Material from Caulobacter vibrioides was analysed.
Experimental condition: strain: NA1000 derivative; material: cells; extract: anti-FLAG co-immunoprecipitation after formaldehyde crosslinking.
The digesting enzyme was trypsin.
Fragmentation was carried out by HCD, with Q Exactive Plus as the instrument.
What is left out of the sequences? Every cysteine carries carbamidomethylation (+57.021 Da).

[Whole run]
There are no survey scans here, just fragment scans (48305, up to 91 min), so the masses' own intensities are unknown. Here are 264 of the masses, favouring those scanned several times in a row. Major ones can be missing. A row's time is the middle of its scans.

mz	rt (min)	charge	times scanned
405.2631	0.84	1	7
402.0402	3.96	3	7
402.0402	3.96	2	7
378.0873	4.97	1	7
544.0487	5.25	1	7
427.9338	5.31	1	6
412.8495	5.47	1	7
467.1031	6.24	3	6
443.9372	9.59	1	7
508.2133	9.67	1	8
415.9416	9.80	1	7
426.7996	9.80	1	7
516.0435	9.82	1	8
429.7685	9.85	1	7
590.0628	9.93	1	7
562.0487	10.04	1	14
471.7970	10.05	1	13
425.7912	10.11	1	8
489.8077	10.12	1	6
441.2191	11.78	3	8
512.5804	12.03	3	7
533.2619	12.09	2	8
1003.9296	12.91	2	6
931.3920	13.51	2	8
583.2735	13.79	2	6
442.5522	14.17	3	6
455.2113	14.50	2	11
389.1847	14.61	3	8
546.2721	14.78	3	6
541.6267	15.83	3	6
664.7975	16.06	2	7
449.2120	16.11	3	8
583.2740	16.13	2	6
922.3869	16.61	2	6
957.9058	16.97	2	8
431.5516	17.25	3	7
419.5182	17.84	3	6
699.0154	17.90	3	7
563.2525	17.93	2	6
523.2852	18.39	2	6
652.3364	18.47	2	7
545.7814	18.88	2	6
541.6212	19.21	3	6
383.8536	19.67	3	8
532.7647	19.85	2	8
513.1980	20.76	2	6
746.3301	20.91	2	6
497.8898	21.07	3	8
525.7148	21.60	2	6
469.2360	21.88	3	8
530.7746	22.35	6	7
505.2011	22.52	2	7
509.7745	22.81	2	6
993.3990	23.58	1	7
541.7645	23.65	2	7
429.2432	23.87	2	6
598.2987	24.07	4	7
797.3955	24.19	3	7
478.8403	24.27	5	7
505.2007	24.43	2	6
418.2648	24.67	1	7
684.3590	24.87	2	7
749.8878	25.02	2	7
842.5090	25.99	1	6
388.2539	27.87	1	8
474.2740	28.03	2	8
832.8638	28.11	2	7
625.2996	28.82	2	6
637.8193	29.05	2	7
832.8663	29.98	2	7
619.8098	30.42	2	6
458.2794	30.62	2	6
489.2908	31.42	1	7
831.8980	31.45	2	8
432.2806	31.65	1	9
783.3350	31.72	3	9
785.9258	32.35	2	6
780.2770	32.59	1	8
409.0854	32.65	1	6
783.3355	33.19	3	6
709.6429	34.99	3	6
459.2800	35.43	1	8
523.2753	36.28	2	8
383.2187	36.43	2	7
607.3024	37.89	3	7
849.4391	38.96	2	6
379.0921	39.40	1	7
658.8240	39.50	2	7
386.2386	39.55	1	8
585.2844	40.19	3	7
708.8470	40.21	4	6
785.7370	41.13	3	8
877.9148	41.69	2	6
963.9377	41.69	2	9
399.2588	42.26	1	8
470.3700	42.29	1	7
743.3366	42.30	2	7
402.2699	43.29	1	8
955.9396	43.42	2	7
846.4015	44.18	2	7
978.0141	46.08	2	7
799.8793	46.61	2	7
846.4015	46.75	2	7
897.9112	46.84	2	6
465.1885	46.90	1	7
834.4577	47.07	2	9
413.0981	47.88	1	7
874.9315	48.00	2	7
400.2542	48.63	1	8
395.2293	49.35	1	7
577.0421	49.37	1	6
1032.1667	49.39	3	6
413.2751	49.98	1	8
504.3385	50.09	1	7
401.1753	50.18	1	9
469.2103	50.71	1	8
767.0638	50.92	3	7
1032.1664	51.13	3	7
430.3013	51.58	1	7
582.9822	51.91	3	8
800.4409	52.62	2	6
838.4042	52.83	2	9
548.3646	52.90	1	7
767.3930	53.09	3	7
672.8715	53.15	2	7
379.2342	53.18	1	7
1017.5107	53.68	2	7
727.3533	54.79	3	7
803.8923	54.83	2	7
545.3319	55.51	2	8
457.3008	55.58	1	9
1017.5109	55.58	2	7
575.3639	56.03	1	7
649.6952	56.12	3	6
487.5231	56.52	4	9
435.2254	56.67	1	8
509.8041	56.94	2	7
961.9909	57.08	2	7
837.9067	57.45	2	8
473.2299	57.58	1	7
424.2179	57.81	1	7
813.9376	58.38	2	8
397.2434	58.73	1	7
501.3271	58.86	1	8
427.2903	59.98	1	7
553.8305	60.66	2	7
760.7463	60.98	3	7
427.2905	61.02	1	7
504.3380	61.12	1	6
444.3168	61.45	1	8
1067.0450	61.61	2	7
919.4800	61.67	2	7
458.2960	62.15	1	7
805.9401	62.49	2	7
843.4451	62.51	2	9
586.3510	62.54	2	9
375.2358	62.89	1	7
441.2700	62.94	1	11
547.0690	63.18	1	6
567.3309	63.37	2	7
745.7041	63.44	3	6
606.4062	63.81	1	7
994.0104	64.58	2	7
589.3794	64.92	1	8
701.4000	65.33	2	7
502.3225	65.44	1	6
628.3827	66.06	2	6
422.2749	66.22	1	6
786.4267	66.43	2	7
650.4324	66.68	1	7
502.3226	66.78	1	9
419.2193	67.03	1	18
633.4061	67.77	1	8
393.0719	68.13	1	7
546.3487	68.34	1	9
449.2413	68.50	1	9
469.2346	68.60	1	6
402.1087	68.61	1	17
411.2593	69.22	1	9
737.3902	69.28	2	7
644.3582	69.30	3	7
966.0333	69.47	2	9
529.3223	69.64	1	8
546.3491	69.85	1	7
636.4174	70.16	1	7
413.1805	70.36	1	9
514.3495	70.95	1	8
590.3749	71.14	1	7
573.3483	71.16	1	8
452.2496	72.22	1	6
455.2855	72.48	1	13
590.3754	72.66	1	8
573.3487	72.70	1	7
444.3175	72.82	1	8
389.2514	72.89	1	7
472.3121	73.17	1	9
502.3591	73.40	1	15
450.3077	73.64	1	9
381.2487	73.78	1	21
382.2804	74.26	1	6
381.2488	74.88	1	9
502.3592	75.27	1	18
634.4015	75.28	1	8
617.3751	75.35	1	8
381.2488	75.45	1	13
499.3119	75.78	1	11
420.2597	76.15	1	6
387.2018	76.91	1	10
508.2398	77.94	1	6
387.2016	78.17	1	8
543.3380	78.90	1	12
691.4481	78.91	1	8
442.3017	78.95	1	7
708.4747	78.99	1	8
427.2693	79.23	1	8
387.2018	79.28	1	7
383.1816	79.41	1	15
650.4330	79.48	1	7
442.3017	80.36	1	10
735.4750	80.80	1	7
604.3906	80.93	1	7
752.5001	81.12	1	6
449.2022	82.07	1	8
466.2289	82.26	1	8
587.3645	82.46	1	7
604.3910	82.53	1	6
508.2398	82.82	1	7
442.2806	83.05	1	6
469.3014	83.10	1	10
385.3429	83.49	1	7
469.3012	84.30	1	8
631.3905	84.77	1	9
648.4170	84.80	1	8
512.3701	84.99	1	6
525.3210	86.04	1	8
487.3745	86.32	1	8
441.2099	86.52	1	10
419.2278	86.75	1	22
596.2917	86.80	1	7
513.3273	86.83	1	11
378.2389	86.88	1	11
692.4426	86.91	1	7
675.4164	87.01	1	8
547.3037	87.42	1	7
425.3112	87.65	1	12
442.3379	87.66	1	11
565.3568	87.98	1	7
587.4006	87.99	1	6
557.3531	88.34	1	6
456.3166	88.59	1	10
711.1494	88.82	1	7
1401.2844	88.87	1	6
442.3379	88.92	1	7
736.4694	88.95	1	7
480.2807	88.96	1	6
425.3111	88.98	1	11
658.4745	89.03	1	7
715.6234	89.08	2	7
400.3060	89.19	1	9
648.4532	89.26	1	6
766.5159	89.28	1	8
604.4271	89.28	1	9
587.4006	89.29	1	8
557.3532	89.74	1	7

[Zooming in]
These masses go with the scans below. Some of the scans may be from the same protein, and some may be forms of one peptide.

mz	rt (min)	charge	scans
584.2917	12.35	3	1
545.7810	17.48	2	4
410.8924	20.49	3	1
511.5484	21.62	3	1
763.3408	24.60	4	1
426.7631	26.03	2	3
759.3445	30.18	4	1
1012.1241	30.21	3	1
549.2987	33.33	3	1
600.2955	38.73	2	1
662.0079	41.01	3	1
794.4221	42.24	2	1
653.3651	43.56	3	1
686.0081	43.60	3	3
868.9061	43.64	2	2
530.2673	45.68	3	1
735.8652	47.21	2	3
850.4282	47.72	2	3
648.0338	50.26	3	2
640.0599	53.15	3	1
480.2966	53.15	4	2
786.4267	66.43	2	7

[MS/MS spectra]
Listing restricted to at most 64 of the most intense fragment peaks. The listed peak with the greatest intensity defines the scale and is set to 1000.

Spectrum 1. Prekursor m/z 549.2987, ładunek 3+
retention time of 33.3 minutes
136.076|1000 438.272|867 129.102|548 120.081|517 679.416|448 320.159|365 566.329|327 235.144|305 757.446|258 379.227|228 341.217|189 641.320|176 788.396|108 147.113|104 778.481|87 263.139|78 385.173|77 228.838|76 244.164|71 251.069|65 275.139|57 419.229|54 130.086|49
Top candidate: KAAPASDFTPSAEIIK, 90%
Protein: Aminopeptidase (CCNA_02933, A0A0H3CBT6)
Assignments: Imm-F = 120.081, y1-H2O = 129.102, y1-NH3 = 130.086, y1 = 147.113, y7(2+) = 379.227, internal-PSAE = 385.173, b7 = 641.320, y7 = 757.446, b8 = 788.396
Another precursor seems to contribute: GVYVLGAPPPK, 2+, precursor 549.32. Ions: y2 = 244.164, b3 = 320.159, y3 = 341.217, b4 = 419.229, y4 = 438.272, y6 = 566.329, y7 = 679.416, y8 = 778.481

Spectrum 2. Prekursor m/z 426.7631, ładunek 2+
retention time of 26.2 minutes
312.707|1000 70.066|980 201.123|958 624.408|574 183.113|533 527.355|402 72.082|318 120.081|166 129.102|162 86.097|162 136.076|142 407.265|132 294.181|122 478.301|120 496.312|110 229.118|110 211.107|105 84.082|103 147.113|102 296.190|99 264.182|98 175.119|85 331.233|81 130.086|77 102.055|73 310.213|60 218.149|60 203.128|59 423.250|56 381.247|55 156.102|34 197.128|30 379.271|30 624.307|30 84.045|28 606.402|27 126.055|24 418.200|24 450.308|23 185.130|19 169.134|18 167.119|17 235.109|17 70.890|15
Top candidate: EVPPVLAK, 99%
Protein: Uncharacterized protein (CCNA_03889, A0A0H3ICS0)
Assignments: Imm-P = 70.066, Imm-V = 72.082, Imm-E-H2O = 84.045, Imm-K-NH3 = 84.082, Imm-L/I = 86.097, a1 = 102.055, y1-H2O = 129.102, y1-NH3 = 130.086, y1 = 147.113, internal-VP-CO = 169.134, internal-LA = 185.130, internal-VP = 197.128, a2 = 201.123, b2-H2O = 211.107, y2 = 218.149, b2 = 229.118, y5(2+) = 264.182, internal-VPP = 294.181, internal-PVL = 310.213, y6(2+) = 312.707, y3 = 331.233, internal-PVLA = 381.247, internal-PPVL = 407.265, internal-PPVLA = 478.301, y5 = 527.355, y6 = 624.408

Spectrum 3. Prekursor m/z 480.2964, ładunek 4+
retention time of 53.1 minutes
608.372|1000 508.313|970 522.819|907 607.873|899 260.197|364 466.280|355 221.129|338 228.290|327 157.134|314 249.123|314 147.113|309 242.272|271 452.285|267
Top candidate: ALGVHTRPVLLGPVTFLK, 90%
Protein: 5-methyltetrahydropteroyltriglutamate--homocysteine methyltransferase (metE, Q9AAW1)
Assignments: y1 = 147.113, a2 = 157.134, internal-TF-CO = 221.129, internal-TF = 249.123, y2 = 260.197, b9(2+) = 466.280, y4 = 508.313, b10(2+) = 522.819, b12(2+) = 607.873, b12(2+) M+1 = 608.372

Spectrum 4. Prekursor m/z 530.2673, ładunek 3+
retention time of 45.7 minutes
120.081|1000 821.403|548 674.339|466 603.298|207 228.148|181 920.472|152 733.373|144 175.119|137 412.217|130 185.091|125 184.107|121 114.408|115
Top candidate: GATPDNLVFASFGHR, 90%
Protein: Vitamin B12-dependent ribonucleotide reductase (CCNA_01966, A0A0H3C970)
Assignments: Imm-F = 120.081, y1 = 175.119, y5 = 603.298, y6 = 674.339, y7 = 821.403, y8 = 920.472

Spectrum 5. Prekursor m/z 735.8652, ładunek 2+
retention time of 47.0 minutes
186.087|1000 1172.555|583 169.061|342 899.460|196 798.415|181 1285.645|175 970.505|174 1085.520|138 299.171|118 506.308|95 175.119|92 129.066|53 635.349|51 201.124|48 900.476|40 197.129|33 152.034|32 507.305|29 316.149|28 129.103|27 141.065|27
Top candidate: GQISDATYEAFLR, 99%
Protein: 5-methyltetrahydropteroyltriglutamate--homocysteine methyltransferase (metE, Q9AAW1)
Assignments: b2-NH3 = 169.061, y1 = 175.119, b2 = 186.087, internal-IS = 201.124, b3 = 299.171, internal-ISD = 316.149, y4 = 506.308, y5 = 635.349, y6 = 798.415, y7 = 899.460, y8 = 970.505, y9 = 1085.520, y10 = 1172.555, y11 = 1285.645

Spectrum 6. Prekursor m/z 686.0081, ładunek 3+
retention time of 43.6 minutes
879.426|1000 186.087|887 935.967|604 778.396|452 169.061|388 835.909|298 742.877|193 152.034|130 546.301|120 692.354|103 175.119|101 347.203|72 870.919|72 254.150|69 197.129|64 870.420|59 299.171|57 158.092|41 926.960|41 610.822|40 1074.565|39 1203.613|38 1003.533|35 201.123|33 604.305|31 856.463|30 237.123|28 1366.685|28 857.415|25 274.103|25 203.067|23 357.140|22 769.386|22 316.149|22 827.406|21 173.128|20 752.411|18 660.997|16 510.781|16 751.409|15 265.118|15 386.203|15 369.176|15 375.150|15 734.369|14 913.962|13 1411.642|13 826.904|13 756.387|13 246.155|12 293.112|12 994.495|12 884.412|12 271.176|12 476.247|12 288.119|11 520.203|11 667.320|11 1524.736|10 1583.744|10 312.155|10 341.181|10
Against scan 5, the neutral mass is about 585.29 Da heavier. Recurring here: that scan's b2, b3 and y1.
Top candidate: GQISDATYEAFLRQETAR, 99%
Protein: 5-methyltetrahydropteroyltriglutamate--homocysteine methyltransferase (metE, Q9AAW1)
Assignments: a2 = 158.092, b2-NH3 = 169.061, internal-IS-CO = 173.128, y1 = 175.119, b2 = 186.087, internal-IS = 201.123, internal-SD = 203.067, internal-TY-CO = 237.123, y2 = 246.155, internal-TY = 265.118, a3 = 271.176, internal-SDA = 274.103, internal-DAT = 288.119, internal-YE = 293.112, b3 = 299.171, internal-ISD = 316.149, y3 = 347.203, b4-NH3 = 369.176, internal-SDAT = 375.150, b4 = 386.203, y4 = 476.247, y8(2+) = 510.781, y9(2+) = 546.301, y5 = 604.305, y10(2+) = 610.822, y11(2+) = 692.354, y12-NH3(2+) = 734.369, y12(2+) = 742.877, y13-H2O(2+) = 769.386, y13(2+) = 778.396, y14-H2O(2+) = 826.904, y14-H2O(2+) M+1 = 827.406, y14(2+) = 835.909, y7-NH3 = 856.463, y15-H2O(2+) = 870.420, y15-NH3(2+) = 870.919, y15(2+) = 879.426, y16-H2O(2+) = 926.960, y16(2+) = 935.967, y8-NH3 = 1003.533, y9-NH3 = 1074.565, y10-NH3 = 1203.613, y11-NH3 = 1366.685

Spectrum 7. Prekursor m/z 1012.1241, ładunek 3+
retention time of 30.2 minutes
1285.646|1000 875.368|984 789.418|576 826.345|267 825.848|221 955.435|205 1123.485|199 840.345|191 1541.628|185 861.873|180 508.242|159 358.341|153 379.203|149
Top candidate: GDQGRPAAEACGPGCGHAPGADGVPALEMTK, 60%; or other, 40%
Protein: 5-methyltetrahydropteroyltriglutamate--homocysteine methyltransferase (metE, Q9AAW1), if the peptide is right
Assignments: y3 = 379.203, y4 = 508.242, y7 = 789.418, b18(2+) = 875.368, b24(2+) = 1123.485, y13 = 1285.646, b16 = 1541.628

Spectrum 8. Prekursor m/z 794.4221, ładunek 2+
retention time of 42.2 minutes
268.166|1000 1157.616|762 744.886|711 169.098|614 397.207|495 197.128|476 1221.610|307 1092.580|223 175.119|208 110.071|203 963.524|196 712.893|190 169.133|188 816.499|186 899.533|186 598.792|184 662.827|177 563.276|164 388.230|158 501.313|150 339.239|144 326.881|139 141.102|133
Top candidate: VPAVEEM(+15.99)TTLLAAAR, 99%
Protein: 5-methyltetrahydropteroyltriglutamate--homocysteine methyltransferase (metE, Q9AAW1)
Assignments: internal-PA-CO = 141.102, internal-PA = 169.098, a2 = 169.133, y1 = 175.119, b2 = 197.128, b3 = 268.166, y4 = 388.230, internal-PAVE = 397.207, y5 = 501.313, y14-CH4SO(2+) = 712.893, y14(2+) = 744.886, y8 = 816.499, y9-CH4SO = 899.533, y9 = 963.524, y10 = 1092.580, y11-CH4SO = 1157.616, y11 = 1221.610

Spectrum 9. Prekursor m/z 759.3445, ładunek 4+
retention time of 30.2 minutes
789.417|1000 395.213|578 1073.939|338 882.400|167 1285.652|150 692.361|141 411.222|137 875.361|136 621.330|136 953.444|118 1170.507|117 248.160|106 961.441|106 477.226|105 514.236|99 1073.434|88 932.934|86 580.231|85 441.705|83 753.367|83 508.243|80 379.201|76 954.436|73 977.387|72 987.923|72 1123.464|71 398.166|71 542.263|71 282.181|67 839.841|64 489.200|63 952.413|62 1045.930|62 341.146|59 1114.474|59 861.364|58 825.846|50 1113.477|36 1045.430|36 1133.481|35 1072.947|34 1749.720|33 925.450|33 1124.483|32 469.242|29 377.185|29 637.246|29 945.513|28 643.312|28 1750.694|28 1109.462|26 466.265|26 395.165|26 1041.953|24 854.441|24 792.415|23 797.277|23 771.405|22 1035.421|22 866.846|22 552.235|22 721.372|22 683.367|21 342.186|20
Top candidate: GDQGRPAAEACGPGCGHAPGADGVPALEMTK, 99%
Protein: 5-methyltetrahydropteroyltriglutamate--homocysteine methyltransferase (metE, Q9AAW1)
Assignments: y2 = 248.160, internal-PAL = 282.181, internal-PGAD = 341.146, internal-QGR = 342.186, b8(2+) = 377.185, y3 = 379.201, y7(2+) = 395.213, internal-PGADG = 398.166, internal-PALE = 411.222, b9(2+) = 441.705, b10(2+) = 477.226, y4 = 508.243, b5 = 514.236, internal-PALEM = 542.263, internal-PGCGHA = 580.231, y5 = 621.330, internal-PALEMT = 643.312, y6 = 692.361, b8 = 753.367, y7-H2O = 771.405, y7 = 789.417, b17(2+) = 839.841, b18-NH3(2+) = 866.846, b18(2+) = 875.361, b9 = 882.400, a10 = 925.450, y19(2+) = 932.934, y9 = 945.513, b20(2+) = 952.413, b10 = 953.444, y20(2+) = 961.441, b21(2+) = 987.923, b22(2+) = 1045.430, b22(2+) M+1 = 1045.930, b23(2+) = 1073.939, b11 = 1113.477, b24-H2O(2+) = 1114.474, b24(2+) = 1123.464, b12 = 1170.507, y13 = 1285.652, b18 = 1749.720

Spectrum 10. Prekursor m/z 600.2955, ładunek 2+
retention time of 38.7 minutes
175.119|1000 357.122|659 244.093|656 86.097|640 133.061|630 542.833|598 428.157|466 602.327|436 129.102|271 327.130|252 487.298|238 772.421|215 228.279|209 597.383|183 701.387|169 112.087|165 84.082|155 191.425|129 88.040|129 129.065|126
Top candidate: (-17.03)-QMNAAVDAGLAR, 99%
Protein: Uncharacterized protein (CCNA_03889, A0A0H3ICS0)
Assignments: Imm-L/I = 86.097, Imm-D = 88.040, Imm-R-NH3 = 112.087, internal-AG = 129.065, y1 = 175.119, internal-DAG = 244.093, b3 = 357.122, b4 = 428.157, y5 = 487.298, y6 = 602.327, y7 = 701.387, y8 = 772.421

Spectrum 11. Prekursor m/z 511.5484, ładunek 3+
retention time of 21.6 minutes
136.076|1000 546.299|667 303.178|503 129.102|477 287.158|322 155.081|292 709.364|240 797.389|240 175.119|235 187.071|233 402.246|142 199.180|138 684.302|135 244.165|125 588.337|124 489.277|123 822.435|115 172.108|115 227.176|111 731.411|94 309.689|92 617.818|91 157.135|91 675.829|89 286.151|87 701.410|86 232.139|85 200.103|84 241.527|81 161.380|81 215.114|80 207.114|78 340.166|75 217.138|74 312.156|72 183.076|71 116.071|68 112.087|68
Top candidate: no reliable match

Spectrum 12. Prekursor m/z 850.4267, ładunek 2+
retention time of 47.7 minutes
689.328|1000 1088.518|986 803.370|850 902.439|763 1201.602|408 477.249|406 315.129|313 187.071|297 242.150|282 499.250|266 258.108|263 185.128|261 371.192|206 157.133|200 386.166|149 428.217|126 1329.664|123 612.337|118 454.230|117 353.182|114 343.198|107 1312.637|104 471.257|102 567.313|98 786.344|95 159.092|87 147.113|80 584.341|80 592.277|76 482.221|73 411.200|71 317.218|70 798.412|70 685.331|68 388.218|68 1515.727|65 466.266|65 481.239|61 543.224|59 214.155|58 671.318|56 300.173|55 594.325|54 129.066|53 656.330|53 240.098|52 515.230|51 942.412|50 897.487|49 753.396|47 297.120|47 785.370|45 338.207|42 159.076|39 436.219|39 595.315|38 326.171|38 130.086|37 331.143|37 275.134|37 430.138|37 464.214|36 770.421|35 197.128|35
Top candidate: LAGEQLWVNPDCGLK, 99%
Protein: 5-methyltetrahydropteroyltriglutamate--homocysteine methyltransferase (metE, Q9AAW1)
Assignments: internal-AG = 129.066, y1-NH3 = 130.086, y1 = 147.113, a2 = 157.133, internal-GE-CO = 159.076, Imm-W = 159.092, b2 = 185.128, internal-GE = 187.071, a3 = 214.155, internal-EQ-H2O = 240.098, b3 = 242.150, internal-EQ = 258.108, internal-GEQ-H2O = 297.120, internal-GEQ = 315.129, y3 = 317.218, internal-CGL = 331.143, a4 = 343.198, b4-H2O = 353.182, b4 = 371.192, internal-AGEQ = 386.166, internal-GEQL = 428.217, internal-PDCG = 430.138, a5 = 471.257, y4 = 477.249, b5-H2O = 481.239, b5-NH3 = 482.221, b5 = 499.250, internal-PDCGL = 543.224, a6 = 584.341, y5 = 592.277, b6-H2O = 594.325, b6 = 612.337, y11-H2O(2+) = 656.330, y6-H2O = 671.318, y6 = 689.328, a7 = 770.421, y7-NH3 = 786.344, b7 = 798.412, y7 = 803.370, b8 = 897.487, y8 = 902.439, y9 = 1088.518, y10 = 1201.602, y11-NH3 = 1312.637, y11 = 1329.664, y13 = 1515.727

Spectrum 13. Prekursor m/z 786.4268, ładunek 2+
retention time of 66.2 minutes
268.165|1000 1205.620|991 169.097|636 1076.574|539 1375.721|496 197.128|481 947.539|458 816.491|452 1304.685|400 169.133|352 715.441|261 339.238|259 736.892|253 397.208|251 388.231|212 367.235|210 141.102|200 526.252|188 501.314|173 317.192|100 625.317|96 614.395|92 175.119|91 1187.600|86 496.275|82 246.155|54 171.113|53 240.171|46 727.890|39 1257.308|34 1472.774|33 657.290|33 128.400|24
Relative to scan 8, this peptide measures about 15.99 Da lighter. Shared peaks include scan 8's b2, b3, y1, y4, y5 and y8. Moved by the same mass, divided by the ion's charge: scan 8's y9 to 947.539, y10 to 1076.574, y11 to 1205.620, y14(2+) to 736.892.
Top candidate: VPAVEEMTTLLAAAR, 99%
Protein: 5-methyltetrahydropteroyltriglutamate--homocysteine methyltransferase (metE, Q9AAW1)
Assignments: internal-PA-CO = 141.102, internal-PA = 169.097, a2 = 169.133, internal-AV = 171.113, y1 = 175.119, b2 = 197.128, a3 = 240.171, y2 = 246.155, b3 = 268.165, y3 = 317.192, a4 = 339.238, b4 = 367.235, y4 = 388.231, internal-PAVE = 397.208, b5 = 496.275, y5 = 501.314, internal-PAVEE = 526.252, y6 = 614.395, b6 = 625.317, internal-PAVEEM = 657.290, y7 = 715.441, y14-H2O(2+) = 727.890, y14(2+) = 736.892, y8 = 816.491, y9 = 947.539, y10 = 1076.574, y11-H2O = 1187.600, y11 = 1205.620, y12 = 1304.685, y13 = 1375.721, y14 = 1472.774

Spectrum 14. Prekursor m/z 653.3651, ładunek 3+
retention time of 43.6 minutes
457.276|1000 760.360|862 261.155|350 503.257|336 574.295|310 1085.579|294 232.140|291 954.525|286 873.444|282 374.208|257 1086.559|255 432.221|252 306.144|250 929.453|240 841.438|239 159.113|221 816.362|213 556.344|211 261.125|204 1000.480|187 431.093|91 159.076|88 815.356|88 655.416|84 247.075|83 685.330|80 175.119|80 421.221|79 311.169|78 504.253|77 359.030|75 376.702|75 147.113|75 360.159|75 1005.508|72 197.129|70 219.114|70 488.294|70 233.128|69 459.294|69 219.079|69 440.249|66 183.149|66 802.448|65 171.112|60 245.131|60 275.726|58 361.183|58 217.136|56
Top candidate: KVPYLLAADNAM(+15.99)VVPVNK, 90%
Protein: Cytochrome c oxidase subunit 2 (coxB, A0A0H3CF54)
Assignments: y1 = 147.113, y2 = 261.155, internal-PVN = 311.169, internal-PYL = 374.208, y4-NH3 = 440.249, y4 = 457.276, y5 = 556.344, y6 = 655.416, y7 = 802.448, b9-NH3 = 954.525

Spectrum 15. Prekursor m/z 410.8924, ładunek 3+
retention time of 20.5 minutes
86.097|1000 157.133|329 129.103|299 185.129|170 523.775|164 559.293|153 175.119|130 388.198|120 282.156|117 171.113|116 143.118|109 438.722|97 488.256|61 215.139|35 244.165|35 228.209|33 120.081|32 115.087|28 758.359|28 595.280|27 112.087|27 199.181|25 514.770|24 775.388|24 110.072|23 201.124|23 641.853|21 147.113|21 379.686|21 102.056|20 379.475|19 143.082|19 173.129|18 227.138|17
Top candidate: LAAVTPDMTRR, 99%
Protein: 5-methyltetrahydropteroyltriglutamate--homocysteine methyltransferase (metE, Q9AAW1)
Assignments: Imm-L/I = 86.097, Imm-R-NH3 = 112.087, internal-AA-CO = 115.087, internal-AA = 143.082, internal-AV-CO = 143.118, a2 = 157.133, internal-AV = 171.113, internal-VT-CO = 173.129, y1 = 175.119, b2 = 185.129, internal-VT = 201.124, y4(2+) = 282.156, y6-NH3(2+) = 379.686, y6(2+) = 388.198, y7(2+) = 438.722, y8(2+) = 488.256, y9-H2O(2+) = 514.770, y9(2+) = 523.775, y10(2+) = 559.293, y6-NH3 = 758.359, y6 = 775.388

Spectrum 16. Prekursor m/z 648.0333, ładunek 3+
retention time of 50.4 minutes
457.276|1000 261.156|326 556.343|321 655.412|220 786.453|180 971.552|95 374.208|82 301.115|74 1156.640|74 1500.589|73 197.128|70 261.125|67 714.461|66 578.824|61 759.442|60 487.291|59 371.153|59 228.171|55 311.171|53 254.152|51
Compared with scan 14, this peptide measures about 16.00 Da lighter. Recurring here: scan 14's y2, y4, y5 and y6. Shifted by that mass: that scan's y7 to 786.453.
Top candidate: KVPYLLAADNAMVVPVNK, 90%
Protein: Cytochrome c oxidase subunit 2 (coxB, A0A0H3CF54)
Assignments: internal-VP = 197.128, b2 = 228.171, internal-PY = 261.125, y2 = 261.156, internal-ADN = 301.115, internal-PVN = 311.171, internal-PYL = 374.208, y4 = 457.276, internal-PYLL = 487.291, y5 = 556.343, b11(2+) = 578.824, y6 = 655.412, b6 = 714.461, y7 = 786.453, b9 = 971.552, b11 = 1156.640

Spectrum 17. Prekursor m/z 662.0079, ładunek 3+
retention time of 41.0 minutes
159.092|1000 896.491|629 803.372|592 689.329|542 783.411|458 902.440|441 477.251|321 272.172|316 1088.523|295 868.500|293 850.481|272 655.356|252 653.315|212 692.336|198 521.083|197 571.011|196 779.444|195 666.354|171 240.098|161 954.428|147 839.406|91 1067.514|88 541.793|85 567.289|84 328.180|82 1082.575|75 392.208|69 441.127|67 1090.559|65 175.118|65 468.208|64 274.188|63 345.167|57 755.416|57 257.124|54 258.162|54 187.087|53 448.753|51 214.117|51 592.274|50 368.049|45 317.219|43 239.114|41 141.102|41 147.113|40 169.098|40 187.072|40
Relative to scan 12, the neutral mass is about 284.16 Da heavier. Recurring here: that scan's y1, y3, y4, y5, y6, y7, y8 and y9. Moved by the same mass: scan 12's b4 to 655.356 (b6 here), b5 to 783.411 (b7 here), b6 to 896.491 (b8 here), b7 to 1082.575 (b9 here).
Top candidate: QRLAGEQLWVNPDCGLK, 99%
Protein: 5-methyltetrahydropteroyltriglutamate--homocysteine methyltransferase (metE, Q9AAW1)
Assignments: y1 = 147.113, Imm-W = 159.092, internal-GE = 187.072, internal-VN = 214.117, y3 = 317.219, b6(2+) = 328.180, y6(2+) = 345.167, b7(2+) = 392.208, b8(2+) = 448.753, y4 = 477.251, b9(2+) = 541.793, y15(3+) = 567.289, y5 = 592.274, b6 = 655.356, y6 = 689.329, a7 = 755.416, b7 = 783.411, y7 = 803.372, a8 = 868.500, b8 = 896.491, y8 = 902.440, b9 = 1082.575, y9 = 1088.523

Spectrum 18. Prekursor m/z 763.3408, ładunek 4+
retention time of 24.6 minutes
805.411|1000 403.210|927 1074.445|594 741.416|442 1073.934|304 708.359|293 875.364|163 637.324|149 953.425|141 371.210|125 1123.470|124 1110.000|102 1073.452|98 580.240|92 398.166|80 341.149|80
Relative to scan 9, this peptide measures about 15.99 Da heavier. Shared peaks include that scan's b10, b18(2+), b23(2+) and b24(2+). Moved by the same mass, divided by the ion's charge: that scan's y5 to 637.324, y6 to 708.359, y7 to 805.411, y7(2+) to 403.210.
Top candidate: GDQGRPAAEACGPGCGHAPGADGVPALEM(+15.99)TK, 60%; or other, 40%
Protein: 5-methyltetrahydropteroyltriglutamate--homocysteine methyltransferase (metE, Q9AAW1), if the peptide is right
Assignments: y7-CH4SO(2+) = 371.210, internal-PGADG = 398.166, y7(2+) = 403.210, y5 = 637.324, y6 = 708.359, y7-CH4SO = 741.416, y7 = 805.411, b18(2+) = 875.364, b10 = 953.425, b23(2+) = 1073.934, b24(2+) = 1123.470

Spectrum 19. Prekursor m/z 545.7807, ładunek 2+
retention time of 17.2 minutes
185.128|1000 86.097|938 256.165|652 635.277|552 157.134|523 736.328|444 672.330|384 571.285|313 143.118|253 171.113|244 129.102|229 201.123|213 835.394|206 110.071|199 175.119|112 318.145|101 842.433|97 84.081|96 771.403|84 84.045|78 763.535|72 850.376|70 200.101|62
Relative to scan 15, this peptide measures about 140.11 Da lighter. Recurring here: that scan's b2 and y1. Moved by the same mass, divided by the ion's charge: scan 15's y6 to 635.277 (y5 here), y6(2+) to 318.145 (y5(2+) here).
Top candidate: LAAVTPDM(+15.99)TR, 99%
Protein: 5-methyltetrahydropteroyltriglutamate--homocysteine methyltransferase (metE, Q9AAW1)
Assignments: Imm-L/I = 86.097, internal-AV-CO = 143.118, a2 = 157.134, internal-AV = 171.113, y1 = 175.119, b2 = 185.128, internal-VT = 201.123, b3 = 256.165, y5(2+) = 318.145, y5-CH4SO = 571.285, y5 = 635.277, y6-CH4SO = 672.330, y6 = 736.328, y7-CH4SO = 771.403, y7 = 835.394, y8-CH4SO = 842.433

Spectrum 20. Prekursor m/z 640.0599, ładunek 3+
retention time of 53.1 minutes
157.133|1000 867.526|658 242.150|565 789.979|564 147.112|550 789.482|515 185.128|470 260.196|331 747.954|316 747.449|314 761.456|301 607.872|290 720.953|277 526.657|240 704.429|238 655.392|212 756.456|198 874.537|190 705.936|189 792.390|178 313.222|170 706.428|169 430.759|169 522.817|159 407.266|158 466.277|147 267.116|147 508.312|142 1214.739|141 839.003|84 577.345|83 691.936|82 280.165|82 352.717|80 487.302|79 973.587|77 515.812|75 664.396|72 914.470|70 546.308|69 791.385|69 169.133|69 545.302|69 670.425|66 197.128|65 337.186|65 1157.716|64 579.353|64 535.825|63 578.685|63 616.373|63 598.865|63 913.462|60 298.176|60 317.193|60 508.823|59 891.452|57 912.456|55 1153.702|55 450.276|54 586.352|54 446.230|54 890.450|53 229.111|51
Same neutral mass as scan 3, in a different charge state and at about the same time. The peaks in common include that scan's b9(2+), b10(2+), b12(2+), y1, y2 and y4.
Top candidate: ALGVHTRPVLLGPVTFLK, 99%
Protein: 5-methyltetrahydropteroyltriglutamate--homocysteine methyltransferase (metE, Q9AAW1)
Assignments: y1 = 147.112, a2 = 157.133, internal-PV-CO = 169.133, b2 = 185.128, internal-PV = 197.128, b3 = 242.150, y2 = 260.196, internal-PVT-H2O = 280.165, internal-PVT = 298.176, y6(2+) = 352.717, y3 = 407.266, b9(2+) = 466.277, y4 = 508.312, b10(2+) = 522.817, y16(3+) = 578.685, b11(2+) = 579.353, b12-H2O(2+) = 598.865, b12(2+) = 607.872, y12(2+) = 670.425, y6 = 704.429, b14(2+) = 705.936, y13(2+) = 720.953, b15-H2O(2+) = 747.449, b15-H2O(2+) M+1 = 747.954, b15(2+) = 756.456, y7 = 761.456, y14(2+) = 789.482, y14(2+) M+1 = 789.979, y15(2+) = 839.003, y16(2+) = 867.526, y8 = 874.537, b11 = 1157.716, b12 = 1214.739

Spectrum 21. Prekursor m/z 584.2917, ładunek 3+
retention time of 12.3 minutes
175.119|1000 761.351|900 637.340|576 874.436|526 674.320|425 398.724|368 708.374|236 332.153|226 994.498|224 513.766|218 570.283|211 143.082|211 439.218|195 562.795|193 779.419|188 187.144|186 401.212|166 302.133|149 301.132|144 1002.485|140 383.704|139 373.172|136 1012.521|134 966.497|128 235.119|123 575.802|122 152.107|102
Top candidate: LTHYPHQLSGGEQQR, 90%
Protein: ABC transporter ATP-binding protein (CCNA_01835, A0A0H3CAF2)
Assignments: y1 = 175.119, a2 = 187.144, internal-PH = 235.119, internal-HY = 301.132, b7(2+) = 439.218, y10(2+) = 570.283, y6 = 674.320, y7 = 761.351, y8 = 874.436, y9 = 1002.485

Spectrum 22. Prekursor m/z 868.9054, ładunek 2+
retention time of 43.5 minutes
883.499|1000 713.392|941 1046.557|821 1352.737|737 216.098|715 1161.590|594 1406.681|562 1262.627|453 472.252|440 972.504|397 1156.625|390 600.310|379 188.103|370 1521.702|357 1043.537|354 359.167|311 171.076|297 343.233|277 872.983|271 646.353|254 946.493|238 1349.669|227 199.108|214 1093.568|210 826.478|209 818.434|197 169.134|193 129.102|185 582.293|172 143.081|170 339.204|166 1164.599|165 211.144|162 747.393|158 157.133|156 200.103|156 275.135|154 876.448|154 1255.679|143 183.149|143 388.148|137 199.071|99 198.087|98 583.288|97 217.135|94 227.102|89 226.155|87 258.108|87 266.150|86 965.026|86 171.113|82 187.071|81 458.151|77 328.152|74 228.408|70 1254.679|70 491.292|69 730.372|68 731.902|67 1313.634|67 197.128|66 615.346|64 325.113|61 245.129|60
Top candidate: unassigned
Some peaks fit a peptide that may have been co-isolated: TPEPFAFQATPSTSVR, 2+, precursor 868.43. Ions: b2 = 199.108, b3 = 328.152, y6 = 646.353, y8 = 818.434, y9 = 946.493, y10 = 1093.568, y11 = 1164.599

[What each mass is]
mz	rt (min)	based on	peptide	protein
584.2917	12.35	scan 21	LTHYPHQLSGGEQQR	ABC transporter ATP-binding protein (A0A0H3CAF2)
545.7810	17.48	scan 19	LAAVTPDM(+15.99)TR	metE
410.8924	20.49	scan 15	LAAVTPDMTRR	metE
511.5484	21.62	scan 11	unknown	-
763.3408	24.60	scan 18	GDQGRPAAEACGPGCGHAPGADGVPALEM(+15.99)TK (uncertain)	metE, if the peptide is right
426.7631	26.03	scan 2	EVPPVLAK	Uncharacterized protein (A0A0H3ICS0)
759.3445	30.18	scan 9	GDQGRPAAEACGPGCGHAPGADGVPALEMTK	metE
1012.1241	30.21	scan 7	GDQGRPAAEACGPGCGHAPGADGVPALEMTK (uncertain)	metE, if the peptide is right
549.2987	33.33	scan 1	KAAPASDFTPSAEIIK	Aminopeptidase (A0A0H3CBT6)
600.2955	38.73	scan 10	(-17.03)-QMNAAVDAGLAR	Uncharacterized protein (A0A0H3ICS0)
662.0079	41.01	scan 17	QRLAGEQLWVNPDCGLK	metE
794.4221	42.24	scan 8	VPAVEEM(+15.99)TTLLAAAR	metE
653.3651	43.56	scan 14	KVPYLLAADNAM(+15.99)VVPVNK	coxB
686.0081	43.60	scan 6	GQISDATYEAFLRQETAR	metE
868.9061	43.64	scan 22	unknown	-
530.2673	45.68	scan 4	GATPDNLVFASFGHR	Vitamin B12-dependent ribonucleotide reductase (A0A0H3C970)
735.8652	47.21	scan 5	GQISDATYEAFLR	metE
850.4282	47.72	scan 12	LAGEQLWVNPDCGLK	metE
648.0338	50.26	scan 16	KVPYLLAADNAMVVPVNK	coxB
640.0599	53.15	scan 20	ALGVHTRPVLLGPVTFLK	metE
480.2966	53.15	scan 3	ALGVHTRPVLLGPVTFLK	metE
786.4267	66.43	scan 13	VPAVEEMTTLLAAAR	metE

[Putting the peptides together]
- Scans 2 and 10: 2 peptides of Uncharacterized protein (CCNA_03889, A0A0H3ICS0). These scans cover residues 61-68 and 145-156 of its 173 residues.
- Scans 3, 5, 6, 8, 9, 12, 13, 15, 17, 19 and 20: 9 peptides of 5-methyltetrahydropteroyltriglutamate--homocysteine methyltransferase (metE, Q9AAW1). These scans cover residues 102-132, 167-184, 420-430, 474-491 and 722-753 of its 777 residues. Scans 7 and 18 may belong here too.